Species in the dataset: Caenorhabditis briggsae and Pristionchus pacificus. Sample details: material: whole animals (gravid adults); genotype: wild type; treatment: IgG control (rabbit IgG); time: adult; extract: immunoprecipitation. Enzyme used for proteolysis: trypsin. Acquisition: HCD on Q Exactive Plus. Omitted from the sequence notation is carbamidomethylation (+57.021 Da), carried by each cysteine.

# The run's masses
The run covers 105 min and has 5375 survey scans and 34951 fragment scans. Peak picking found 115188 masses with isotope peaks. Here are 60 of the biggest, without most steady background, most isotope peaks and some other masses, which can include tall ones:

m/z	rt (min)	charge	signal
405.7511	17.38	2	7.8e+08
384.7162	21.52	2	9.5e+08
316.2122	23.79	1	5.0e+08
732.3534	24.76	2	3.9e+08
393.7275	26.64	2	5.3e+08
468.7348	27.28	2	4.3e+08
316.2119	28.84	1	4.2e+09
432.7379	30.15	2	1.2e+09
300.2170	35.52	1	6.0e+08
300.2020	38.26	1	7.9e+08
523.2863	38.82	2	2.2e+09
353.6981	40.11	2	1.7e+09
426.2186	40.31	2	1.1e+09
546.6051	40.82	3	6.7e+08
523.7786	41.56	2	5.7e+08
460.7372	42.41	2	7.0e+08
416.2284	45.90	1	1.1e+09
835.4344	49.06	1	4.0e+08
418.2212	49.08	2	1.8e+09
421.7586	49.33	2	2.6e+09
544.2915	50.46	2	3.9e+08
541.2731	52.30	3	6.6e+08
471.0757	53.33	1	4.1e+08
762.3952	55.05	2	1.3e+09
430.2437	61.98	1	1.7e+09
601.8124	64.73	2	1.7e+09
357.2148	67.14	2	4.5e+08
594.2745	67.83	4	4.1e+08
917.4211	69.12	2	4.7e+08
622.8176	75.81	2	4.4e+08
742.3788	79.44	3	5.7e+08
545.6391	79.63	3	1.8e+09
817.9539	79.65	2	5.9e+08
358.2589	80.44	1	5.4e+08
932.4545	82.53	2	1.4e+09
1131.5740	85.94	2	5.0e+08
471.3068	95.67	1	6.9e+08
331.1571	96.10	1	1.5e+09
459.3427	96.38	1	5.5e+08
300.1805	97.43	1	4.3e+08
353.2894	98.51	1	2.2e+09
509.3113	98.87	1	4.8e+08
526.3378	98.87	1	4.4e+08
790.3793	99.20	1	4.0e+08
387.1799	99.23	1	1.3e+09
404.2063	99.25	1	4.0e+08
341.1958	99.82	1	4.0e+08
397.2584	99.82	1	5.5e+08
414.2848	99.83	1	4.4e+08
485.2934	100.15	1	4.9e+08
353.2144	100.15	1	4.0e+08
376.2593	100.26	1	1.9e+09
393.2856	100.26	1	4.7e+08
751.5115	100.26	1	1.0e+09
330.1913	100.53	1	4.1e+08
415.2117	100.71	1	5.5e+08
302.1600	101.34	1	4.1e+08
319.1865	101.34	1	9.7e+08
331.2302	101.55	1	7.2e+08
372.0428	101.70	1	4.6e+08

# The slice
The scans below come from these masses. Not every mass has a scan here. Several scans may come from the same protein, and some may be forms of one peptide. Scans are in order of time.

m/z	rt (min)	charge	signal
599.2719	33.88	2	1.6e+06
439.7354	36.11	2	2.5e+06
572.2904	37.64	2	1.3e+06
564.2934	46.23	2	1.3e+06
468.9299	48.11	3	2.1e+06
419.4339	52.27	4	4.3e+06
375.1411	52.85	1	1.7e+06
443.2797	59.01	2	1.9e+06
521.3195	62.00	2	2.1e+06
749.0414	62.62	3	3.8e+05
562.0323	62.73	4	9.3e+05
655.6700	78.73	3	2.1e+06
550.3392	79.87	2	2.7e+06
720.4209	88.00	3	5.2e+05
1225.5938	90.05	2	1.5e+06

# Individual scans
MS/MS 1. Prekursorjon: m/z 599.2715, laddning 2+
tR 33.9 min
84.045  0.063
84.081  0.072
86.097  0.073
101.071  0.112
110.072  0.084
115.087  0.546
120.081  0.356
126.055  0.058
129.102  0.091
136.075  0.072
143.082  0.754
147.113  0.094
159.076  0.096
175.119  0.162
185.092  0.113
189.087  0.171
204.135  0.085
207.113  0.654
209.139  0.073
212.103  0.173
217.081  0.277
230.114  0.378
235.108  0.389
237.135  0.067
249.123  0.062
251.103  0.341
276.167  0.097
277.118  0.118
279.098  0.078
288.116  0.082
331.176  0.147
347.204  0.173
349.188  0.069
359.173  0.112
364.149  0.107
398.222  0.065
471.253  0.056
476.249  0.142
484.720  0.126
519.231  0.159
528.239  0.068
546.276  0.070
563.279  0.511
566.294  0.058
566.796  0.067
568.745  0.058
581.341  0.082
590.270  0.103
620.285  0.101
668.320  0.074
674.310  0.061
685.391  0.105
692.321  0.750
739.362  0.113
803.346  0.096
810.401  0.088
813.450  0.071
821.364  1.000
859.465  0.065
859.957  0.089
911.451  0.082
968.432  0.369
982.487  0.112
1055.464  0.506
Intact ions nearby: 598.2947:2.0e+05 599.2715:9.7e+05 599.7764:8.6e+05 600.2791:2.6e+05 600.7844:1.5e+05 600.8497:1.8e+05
What each peak is: 175.119 (y1 +R) | 276.167 (y2 +T) | 347.204 (y3 +A) | 476.249 (y4 +E) | 563.279 (y5 +S) | 692.321 (y6 +E) | 821.364 (y7 +E) | 968.432 (y8 +F) | 484.720 (y8(2+)) | 1055.464 (y9 +S) | 528.239 (y9(2+)) | 143.082 (b2 +AA) | 230.114 (b3 +S) | 674.310 (y6-18) | 803.346 (y7-18) | 519.231 (y9-18(2+)) | 212.103 (b3-18) | 359.173 (b4-18) | 115.087 (a2) | 590.270 (p-18(2+)) | 159.076 (int AS) | 189.087 (int ES-28) | 207.113 (int SF-28) | 217.081 (int ES) | 235.108 (int SF) | 249.123 (int FE-28) | 277.118 (int FE) | 364.149 (int SFE) | 84.045 (imm E-18) | 120.081 (imm F)
Call: AASFEESEATR
Conf.: 0.99
From: Pmp-5 (WBGene00091666, A0A454XJY7, Pristionchus pacificus)

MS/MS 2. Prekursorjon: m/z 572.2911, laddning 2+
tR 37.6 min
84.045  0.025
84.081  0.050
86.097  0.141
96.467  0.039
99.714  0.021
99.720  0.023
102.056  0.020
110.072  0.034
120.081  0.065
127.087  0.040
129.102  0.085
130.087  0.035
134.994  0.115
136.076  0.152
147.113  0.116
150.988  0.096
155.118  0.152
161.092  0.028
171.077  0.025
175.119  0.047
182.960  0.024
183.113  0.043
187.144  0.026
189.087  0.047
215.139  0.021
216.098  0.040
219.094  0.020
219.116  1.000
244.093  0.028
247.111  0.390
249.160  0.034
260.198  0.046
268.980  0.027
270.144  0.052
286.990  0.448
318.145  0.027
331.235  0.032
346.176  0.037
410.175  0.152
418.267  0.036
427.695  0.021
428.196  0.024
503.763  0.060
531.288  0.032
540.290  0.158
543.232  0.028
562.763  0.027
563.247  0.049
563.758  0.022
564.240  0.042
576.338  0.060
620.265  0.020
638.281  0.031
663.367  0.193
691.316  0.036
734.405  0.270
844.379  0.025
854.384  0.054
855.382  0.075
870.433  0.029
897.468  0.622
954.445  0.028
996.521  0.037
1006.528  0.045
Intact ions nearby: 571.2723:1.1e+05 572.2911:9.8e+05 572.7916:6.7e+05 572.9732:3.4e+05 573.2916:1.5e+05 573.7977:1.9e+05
What each peak is: 147.113 (y1 +K) | 260.198 (y2 +I) | 331.235 (y3 +A) | 418.267 (y4 +S) | 576.338 (y6 +SA) | 663.367 (y7 +S) | 734.405 (y8 +A) | 897.468 (y9 +Y) | 247.111 (b2 +M[+15.9949]V) | 410.175 (b3 +Y) | 129.102 (y1-18) | 130.087 (y1-17) | 183.113 (b2-64) | 346.176 (b3-64) | 219.116 (a2) | 540.290 (p-64(2+)) | 84.081 (imm K-17) | 86.097 (imm L/I) | 136.076 (imm Y)
Call: M[+15.9949]VYASSASAIK
Conf.: 0.99
From: Unc-60 (WBGene00106477, A0A2A6BRP5, Pristionchus pacificus)

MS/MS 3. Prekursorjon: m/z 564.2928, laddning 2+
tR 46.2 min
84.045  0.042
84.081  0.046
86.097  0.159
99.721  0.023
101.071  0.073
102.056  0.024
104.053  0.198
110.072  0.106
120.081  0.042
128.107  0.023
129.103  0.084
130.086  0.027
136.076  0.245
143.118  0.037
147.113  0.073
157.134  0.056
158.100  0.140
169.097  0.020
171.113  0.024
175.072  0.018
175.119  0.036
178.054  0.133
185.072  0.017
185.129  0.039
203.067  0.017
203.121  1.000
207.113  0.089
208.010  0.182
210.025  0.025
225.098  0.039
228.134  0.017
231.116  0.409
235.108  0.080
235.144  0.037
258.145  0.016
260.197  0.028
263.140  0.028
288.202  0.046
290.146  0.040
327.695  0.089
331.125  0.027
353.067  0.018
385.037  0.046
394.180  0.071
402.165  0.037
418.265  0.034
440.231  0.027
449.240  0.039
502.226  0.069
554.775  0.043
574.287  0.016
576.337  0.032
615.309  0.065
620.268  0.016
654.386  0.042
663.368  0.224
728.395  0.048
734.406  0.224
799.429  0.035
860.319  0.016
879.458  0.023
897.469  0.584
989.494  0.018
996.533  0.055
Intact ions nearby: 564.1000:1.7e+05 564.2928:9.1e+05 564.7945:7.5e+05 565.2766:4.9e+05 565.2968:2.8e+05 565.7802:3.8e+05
Compared with scan 2, the neutral mass is about 16.00 Da lighter. Shared peaks include that scan's y1, y2, y4, y6, y7, y8 and y9. Moved by the same mass: scan 2's b2 to 231.116, b3 to 394.180.
What each peak is: 147.113 (y1 +K) | 260.197 (y2 +I) | 418.265 (y4 +SA) | 576.337 (y6 +SA) | 663.368 (y7 +S) | 734.406 (y8 +A) | 897.469 (y9 +Y) | 449.240 (y9(2+)) | 996.533 (y10 +V) | 231.116 (b2 +MV) | 394.180 (b3 +Y) | 129.103 (y1-18) | 130.086 (y1-17) | 879.458 (y9-18) | 440.231 (y9-18(2+)) | 203.121 (a2) | 157.134 (int AI-28) | 175.072 (int SS) | 185.129 (int AI) | 207.113 (int YA-28) | 235.108 (int YA) | 235.144 (int VY-28) | 263.140 (int VY) | 84.081 (imm K-17) | 86.097 (imm L/I) | 104.053 (imm M) | 136.076 (imm Y)
Call: MVYASSASAIK
Conf.: 0.99
From: Unc-60 (WBGene00106477, A0A2A6BRP5, Pristionchus pacificus)
Another precursor seems to contribute: SDQAILPDDR (2+), giving 175.119 (y1) | 203.067 (b2) | 290.146 (y2) | 331.125 (b3) | 402.165 (b4) | 502.226 (y4) | 615.309 (y5) | 728.395 (y6) | 799.429 (y7)

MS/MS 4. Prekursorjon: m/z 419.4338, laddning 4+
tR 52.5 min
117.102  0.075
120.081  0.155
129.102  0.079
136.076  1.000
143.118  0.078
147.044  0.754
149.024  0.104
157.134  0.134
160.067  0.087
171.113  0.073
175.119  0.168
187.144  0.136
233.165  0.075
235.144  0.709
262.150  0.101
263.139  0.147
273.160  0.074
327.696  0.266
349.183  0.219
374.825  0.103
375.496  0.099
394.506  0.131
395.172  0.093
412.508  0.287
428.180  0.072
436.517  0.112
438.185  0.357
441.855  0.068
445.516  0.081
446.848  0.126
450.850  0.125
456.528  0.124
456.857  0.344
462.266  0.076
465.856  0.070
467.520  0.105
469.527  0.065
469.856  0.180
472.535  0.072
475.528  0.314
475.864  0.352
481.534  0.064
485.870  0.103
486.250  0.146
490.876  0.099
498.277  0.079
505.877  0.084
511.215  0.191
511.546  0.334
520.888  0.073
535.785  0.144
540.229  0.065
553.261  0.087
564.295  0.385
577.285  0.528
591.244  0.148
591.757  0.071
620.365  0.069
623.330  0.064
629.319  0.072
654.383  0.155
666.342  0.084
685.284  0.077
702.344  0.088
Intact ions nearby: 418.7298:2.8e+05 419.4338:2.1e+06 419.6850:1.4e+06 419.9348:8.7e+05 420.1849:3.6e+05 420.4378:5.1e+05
What each peak is: no assignments
Call: unassigned

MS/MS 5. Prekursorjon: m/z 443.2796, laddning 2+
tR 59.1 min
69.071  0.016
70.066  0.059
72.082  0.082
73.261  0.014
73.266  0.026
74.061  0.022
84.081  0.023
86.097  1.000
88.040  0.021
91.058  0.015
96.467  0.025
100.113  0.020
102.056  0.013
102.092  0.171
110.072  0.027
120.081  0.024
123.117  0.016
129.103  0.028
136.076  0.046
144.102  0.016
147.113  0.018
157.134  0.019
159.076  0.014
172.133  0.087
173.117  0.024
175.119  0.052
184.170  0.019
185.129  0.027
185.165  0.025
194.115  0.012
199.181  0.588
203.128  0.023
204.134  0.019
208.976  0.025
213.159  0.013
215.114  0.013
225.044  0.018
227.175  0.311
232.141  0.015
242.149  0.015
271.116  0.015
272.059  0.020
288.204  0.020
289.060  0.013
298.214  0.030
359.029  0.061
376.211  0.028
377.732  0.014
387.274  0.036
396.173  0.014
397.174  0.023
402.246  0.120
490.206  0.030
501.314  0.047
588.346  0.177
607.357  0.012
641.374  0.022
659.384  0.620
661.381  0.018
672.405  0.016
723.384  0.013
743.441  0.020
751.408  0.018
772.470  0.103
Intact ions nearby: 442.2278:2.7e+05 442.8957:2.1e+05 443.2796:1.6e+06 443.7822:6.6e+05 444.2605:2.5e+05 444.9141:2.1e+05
What each peak is: 175.119 (y1 +R) | 232.141 (y2 +G) | 402.246 (y4 +GL) | 501.314 (y5 +V) | 588.346 (y6 +S) | 659.384 (y7 +A) | 772.470 (y8 +L) | 227.175 (b2 +IL) | 298.214 (b3 +A) | 215.114 (y2-17) | 641.374 (y7-18) | 377.732 (y8-18(2+)) | 199.181 (a2) | 157.134 (int LA-28) | 159.076 (int AS) | 185.129 (int LA) | 72.082 (imm V) | 86.097 (imm L/I)
Call: ILASVGLGR
Conf.: 0.98
From: Pmp-5 (WBGene00091666, A0A454XJY7, Pristionchus pacificus)

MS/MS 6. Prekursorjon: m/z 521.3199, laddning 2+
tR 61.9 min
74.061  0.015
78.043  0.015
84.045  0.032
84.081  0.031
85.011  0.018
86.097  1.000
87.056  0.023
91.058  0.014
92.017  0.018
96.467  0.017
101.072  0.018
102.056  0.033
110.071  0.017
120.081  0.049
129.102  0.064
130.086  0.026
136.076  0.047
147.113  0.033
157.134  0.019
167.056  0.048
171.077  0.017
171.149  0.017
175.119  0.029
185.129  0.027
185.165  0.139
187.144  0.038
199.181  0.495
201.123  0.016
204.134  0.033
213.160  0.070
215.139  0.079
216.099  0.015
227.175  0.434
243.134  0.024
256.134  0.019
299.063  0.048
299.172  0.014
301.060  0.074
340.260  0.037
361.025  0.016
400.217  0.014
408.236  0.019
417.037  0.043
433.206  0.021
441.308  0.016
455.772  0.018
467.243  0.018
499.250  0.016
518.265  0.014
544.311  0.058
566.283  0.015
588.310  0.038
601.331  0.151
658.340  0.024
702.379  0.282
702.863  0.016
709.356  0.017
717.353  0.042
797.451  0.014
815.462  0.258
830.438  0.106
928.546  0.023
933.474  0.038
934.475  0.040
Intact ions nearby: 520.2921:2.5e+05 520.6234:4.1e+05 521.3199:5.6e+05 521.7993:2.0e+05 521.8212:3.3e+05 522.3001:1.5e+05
What each peak is: 147.113 (y1 +K) | 204.134 (y2 +G) | 544.311 (y6) | 601.331 (y7 +G) | 702.379 (y8 +T) | 815.462 (y9 +I) | 408.236 (y9(2+)) | 928.546 (y10 +L) | 227.175 (b2 +LL) | 340.260 (b3 +I) | 441.308 (b4 +T) | 129.102 (y1-18) | 130.086 (y1-17) | 797.451 (y9-18) | 455.772 (y10-18(2+)) | 199.181 (a2) | 187.144 (int IT-28) | 215.139 (int IT) | 74.061 (imm T) | 84.081 (imm K-17) | 86.097 (imm L/I)
Call: LLITGPSGVGK
Conf.: 0.95
From: Pmp-5 (WBGene00091666, A0A454XJY7, Pristionchus pacificus)

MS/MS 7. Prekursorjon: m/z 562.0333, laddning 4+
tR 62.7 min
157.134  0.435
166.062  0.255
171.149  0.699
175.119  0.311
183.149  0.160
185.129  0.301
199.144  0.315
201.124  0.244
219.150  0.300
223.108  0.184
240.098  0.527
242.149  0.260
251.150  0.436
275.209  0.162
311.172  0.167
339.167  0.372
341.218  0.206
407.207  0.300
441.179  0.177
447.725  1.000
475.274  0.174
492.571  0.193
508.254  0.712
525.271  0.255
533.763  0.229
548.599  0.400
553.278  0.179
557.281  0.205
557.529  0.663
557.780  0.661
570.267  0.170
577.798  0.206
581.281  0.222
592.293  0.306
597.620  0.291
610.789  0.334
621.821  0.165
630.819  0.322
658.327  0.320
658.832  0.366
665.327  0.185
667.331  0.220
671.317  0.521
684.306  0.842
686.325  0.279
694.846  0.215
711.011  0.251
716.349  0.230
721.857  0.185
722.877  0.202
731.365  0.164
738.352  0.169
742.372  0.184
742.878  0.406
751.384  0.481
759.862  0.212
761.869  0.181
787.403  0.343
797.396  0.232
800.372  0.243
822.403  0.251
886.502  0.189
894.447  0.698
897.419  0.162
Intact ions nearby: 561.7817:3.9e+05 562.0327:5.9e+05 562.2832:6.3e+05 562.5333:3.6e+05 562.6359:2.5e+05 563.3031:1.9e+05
What each peak is: 175.119 (y1 +R) | 570.267 (y4 +EHE) | 684.306 (y5 +N) | 797.396 (y6 +I) | 894.447 (y7 +P) | 447.725 (y7(2+)) | 738.352 (y12(2+)) | 492.571 (y12(3+)) | 822.403 (y14(2+) +PA) | 548.599 (y14(3+)) | 597.620 (y15(3+) +F) | 240.098 (b2-17) | 339.167 (b3-17) | 610.789 (b11-18(2+)) | 667.331 (b12-18(2+)) | 716.349 (b13-17(2+)) | 557.529 (p-18(4+)) | 557.780 (p-17(4+))
Call: QQVVFPAHEDSIPINEHER
Conf.: 0.90
From: Pmp-5 (WBGene00091666, A0A454XJY7, Pristionchus pacificus)

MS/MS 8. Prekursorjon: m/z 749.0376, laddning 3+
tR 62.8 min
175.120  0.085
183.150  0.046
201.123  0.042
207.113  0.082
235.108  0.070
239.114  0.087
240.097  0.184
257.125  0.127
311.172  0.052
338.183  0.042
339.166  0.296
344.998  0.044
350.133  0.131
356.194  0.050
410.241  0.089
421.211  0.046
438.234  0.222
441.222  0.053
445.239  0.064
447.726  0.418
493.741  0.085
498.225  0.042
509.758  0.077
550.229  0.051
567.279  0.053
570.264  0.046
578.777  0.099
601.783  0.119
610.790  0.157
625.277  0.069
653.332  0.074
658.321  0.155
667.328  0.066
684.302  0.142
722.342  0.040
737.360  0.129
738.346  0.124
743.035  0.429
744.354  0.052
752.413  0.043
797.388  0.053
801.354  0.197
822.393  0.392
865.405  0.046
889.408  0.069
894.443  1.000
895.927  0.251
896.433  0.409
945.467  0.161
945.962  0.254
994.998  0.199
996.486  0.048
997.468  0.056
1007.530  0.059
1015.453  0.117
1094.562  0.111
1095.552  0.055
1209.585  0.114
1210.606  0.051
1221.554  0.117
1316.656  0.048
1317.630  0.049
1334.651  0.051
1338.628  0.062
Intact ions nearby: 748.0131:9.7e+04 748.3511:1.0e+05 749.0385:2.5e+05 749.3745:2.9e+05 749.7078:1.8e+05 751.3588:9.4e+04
The same neutral mass as scan 7, in a different charge state and at about the same time. The peaks in common include scan 7's y1, y4, y5, y6, y7, y7(2+), y12(2+) and y14(2+).
What each peak is: 175.120 (y1 +R) | 441.222 (y3 +HE) | 570.264 (y4 +E) | 684.302 (y5 +N) | 797.388 (y6 +I) | 894.443 (y7 +P) | 447.726 (y7(2+)) | 1007.530 (y8 +I) | 1094.562 (y9 +S) | 1209.585 (y10 +D) | 1338.628 (y11 +E) | 738.346 (y12(2+) +H) | 822.393 (y14(2+) +PA) | 895.927 (y15(2+) +F) | 945.467 (y16(2+) +V) | 994.998 (y17(2+) +V) | 257.125 (b2 +QQ) | 356.194 (b3 +V) | 239.114 (b2-18) | 240.097 (b2-17) | 338.183 (b3-18) | 339.166 (b3-17) | 438.234 (b4-17) | 752.413 (b7-18) | 445.239 (b8-18(2+)) | 509.758 (b9-18(2+)) | 567.279 (b10-18(2+)) | 1221.554 (b11-17) | 610.790 (b11-18(2+)) | 1334.651 (b12-17) | 667.328 (b12-18(2+)) | 743.035 (p-18(3+)) | 201.123 (int SI) | 550.229 (int PAHED) | 896.433 (y15(2+) iso1) | 945.962 (y16(2+) iso1)
Call: QQVVFPAHEDSIPINEHER
Conf.: 0.99
From: Pmp-5 (WBGene00091666, A0A454XJY7, Pristionchus pacificus)

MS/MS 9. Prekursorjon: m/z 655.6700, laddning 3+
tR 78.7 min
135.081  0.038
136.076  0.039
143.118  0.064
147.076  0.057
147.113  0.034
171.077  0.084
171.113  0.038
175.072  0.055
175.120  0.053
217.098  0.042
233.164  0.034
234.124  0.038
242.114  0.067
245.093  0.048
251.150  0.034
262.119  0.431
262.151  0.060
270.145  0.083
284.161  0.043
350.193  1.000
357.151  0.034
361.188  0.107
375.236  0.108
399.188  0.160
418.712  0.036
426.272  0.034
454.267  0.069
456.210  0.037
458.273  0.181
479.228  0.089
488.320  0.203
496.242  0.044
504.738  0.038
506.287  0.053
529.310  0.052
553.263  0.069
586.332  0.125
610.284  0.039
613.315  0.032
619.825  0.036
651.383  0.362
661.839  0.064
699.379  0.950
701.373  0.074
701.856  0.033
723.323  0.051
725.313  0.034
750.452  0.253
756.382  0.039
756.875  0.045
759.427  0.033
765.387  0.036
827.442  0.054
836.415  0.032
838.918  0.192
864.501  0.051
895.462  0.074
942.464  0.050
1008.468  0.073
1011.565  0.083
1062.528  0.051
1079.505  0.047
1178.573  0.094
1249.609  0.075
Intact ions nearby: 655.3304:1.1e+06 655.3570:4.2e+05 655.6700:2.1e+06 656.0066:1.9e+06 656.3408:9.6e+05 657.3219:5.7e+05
What each peak is: 147.113 (y1 +K) | 759.427 (y6) | 619.825 (y10(2+)) | 765.387 (y12(2+) +QY) | 838.918 (y13(2+) +F) | 895.462 (y14(2+) +L) | 175.072 (b2 +SS) | 756.382 (y12-18(2+)) | 756.875 (y12-17(2+)) | 270.145 (b3-18) | 836.415 (b14-17(2+)) | 147.076 (a2) | 136.076 (imm Y)
Call: SSLFQYHDQVLQIEEK selected as M+1
Conf.: 0.55
From: Pmp-5 (WBGene00091666, A0A454XJY7, Pristionchus pacificus), if the peptide is right

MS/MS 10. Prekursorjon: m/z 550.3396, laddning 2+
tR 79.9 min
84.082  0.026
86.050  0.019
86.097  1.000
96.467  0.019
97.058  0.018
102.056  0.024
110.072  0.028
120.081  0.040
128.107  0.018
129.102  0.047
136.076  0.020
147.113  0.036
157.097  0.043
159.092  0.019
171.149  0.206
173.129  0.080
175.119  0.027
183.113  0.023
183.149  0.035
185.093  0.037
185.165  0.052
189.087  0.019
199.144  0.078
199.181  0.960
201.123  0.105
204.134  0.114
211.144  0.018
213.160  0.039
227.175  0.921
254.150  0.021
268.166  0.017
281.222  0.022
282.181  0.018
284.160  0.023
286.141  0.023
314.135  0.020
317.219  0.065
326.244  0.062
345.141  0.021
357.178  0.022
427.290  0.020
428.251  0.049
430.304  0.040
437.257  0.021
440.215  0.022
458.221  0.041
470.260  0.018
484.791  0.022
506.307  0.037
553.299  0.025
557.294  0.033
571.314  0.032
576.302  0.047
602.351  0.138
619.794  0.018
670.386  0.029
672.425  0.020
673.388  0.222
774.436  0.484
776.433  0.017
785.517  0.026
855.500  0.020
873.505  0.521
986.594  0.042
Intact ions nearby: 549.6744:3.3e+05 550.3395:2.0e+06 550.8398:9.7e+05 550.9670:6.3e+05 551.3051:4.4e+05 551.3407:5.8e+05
What each peak is: 147.113 (y1 +K) | 204.134 (y2 +G) | 317.219 (y3 +I) | 430.304 (y4 +L) | 602.351 (y6 +GD) | 673.388 (y7 +A) | 774.436 (y8 +T) | 873.505 (y9 +V) | 437.257 (y9(2+)) | 986.594 (y10 +L) | 227.175 (b2 +LL) | 326.244 (b3 +V) | 427.290 (b4 +T) | 129.102 (y1-18) | 855.500 (y9-18) | 428.251 (y9-18(2+)) | 484.791 (y10-18(2+)) | 199.181 (a2) | 173.129 (int VT-28) | 183.113 (int VT-18) | 185.165 (int LV-28) | 201.123 (int VT) | 213.160 (int LV) | 286.141 (int GDL) | 345.141 (int TAGD) | 357.178 (int AGDL) | 84.082 (imm K-17) | 86.097 (imm L/I)
Call: LLVTAGDLIGK
Conf.: 0.99
From: Pmp-5 (WBGene00091666, A0A454XJY7, Pristionchus pacificus)

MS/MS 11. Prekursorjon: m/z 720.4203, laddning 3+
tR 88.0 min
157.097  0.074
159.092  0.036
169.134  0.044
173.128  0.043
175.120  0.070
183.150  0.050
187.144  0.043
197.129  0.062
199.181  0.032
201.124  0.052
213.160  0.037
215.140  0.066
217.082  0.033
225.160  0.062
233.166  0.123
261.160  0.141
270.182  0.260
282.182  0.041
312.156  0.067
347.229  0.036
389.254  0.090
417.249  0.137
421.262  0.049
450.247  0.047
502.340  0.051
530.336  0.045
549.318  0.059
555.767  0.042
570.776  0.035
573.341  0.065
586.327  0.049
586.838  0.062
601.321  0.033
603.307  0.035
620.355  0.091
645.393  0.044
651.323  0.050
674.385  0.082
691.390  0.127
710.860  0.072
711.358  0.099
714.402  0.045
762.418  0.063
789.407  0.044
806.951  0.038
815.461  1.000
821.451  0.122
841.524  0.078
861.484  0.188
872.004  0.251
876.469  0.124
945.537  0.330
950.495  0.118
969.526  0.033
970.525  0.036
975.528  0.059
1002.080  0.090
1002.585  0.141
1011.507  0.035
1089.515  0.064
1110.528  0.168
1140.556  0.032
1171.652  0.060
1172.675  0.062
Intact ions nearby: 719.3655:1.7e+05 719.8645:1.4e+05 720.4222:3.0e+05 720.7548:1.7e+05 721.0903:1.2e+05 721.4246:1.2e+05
What each peak is: 347.229 (y3 +SLK) | 645.393 (y6 +GQL) | 841.524 (y8 +PV) | 421.262 (y8(2+)) | 815.461 (y14(2+)) | 872.004 (y15(2+) +L) | 945.537 (y16(2+) +F) | 1002.080 (y17(2+) +I) | 157.097 (b2 +GV) | 270.182 (b3 +I) | 417.249 (b4 +F) | 530.336 (b5 +L) | 806.951 (y14-17(2+)) | 389.254 (a4) | 502.340 (a5) | 169.134 (int PV-28) | 173.128 (int LS-28) | 197.129 (int PV) | 201.124 (int LS) | 213.160 (int VI) | 233.166 (int IF-28) | 261.160 (int IF) | 789.407 (int PQRPYF) | 1002.585 (y17(2+) iso1)
Call: GVIFLPQRPYFPVGQLSLK
Conf.: 0.90
From: Pmp-5 (WBGene00091666, A0A454XJY7, Pristionchus pacificus)

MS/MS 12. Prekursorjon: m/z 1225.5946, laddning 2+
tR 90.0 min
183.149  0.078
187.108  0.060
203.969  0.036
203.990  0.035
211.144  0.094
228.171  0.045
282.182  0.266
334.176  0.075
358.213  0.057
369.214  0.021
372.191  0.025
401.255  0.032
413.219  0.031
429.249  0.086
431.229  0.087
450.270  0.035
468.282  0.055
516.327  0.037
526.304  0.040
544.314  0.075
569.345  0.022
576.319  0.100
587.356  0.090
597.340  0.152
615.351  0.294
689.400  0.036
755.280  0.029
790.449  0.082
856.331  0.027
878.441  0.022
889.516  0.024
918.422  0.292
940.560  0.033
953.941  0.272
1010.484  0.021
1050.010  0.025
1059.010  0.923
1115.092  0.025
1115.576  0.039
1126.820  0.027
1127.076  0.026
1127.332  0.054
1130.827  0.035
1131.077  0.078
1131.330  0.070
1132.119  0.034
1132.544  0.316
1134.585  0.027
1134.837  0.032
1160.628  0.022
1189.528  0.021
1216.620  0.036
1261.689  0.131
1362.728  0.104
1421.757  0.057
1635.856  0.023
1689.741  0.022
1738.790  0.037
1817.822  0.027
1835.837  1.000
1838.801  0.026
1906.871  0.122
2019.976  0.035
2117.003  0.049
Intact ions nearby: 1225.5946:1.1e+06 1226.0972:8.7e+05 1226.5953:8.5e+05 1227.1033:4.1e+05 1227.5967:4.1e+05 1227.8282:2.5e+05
What each peak is: no assignments
Call: not identified

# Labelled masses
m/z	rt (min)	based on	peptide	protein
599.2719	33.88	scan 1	AASFEESEATR	Pmp-5 (A0A454XJY7)
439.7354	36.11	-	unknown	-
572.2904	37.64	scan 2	M[+15.9949]VYASSASAIK	Unc-60 (A0A2A6BRP5)
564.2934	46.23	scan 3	MVYASSASAIK	Unc-60 (A0A2A6BRP5)
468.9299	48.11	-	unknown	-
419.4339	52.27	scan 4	unknown	-
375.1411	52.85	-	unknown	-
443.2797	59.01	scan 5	ILASVGLGR	Pmp-5 (A0A454XJY7)
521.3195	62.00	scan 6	LLITGPSGVGK	Pmp-5 (A0A454XJY7)
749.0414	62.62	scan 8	QQVVFPAHEDSIPINEHER	Pmp-5 (A0A454XJY7)
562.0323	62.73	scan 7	QQVVFPAHEDSIPINEHER	Pmp-5 (A0A454XJY7)
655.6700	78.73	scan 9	SSLFQYHDQVLQIEEK selected as M+1 (uncertain)	Pmp-5 (A0A454XJY7), if the peptide is right
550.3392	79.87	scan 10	LLVTAGDLIGK	Pmp-5 (A0A454XJY7)
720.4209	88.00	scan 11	GVIFLPQRPYFPVGQLSLK	Pmp-5 (A0A454XJY7)
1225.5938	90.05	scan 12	unknown	-

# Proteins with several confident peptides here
- Scans 1, 5, 6, 7, 8, 10 and 11: 6 peptides of Pmp-5 (WBGene00091666, A0A454XJY7, Pristionchus pacificus). These scans cover residues 239-249, 421-431, 457-494 and 498-517 of its 610 residues. Scan 9 may belong here too.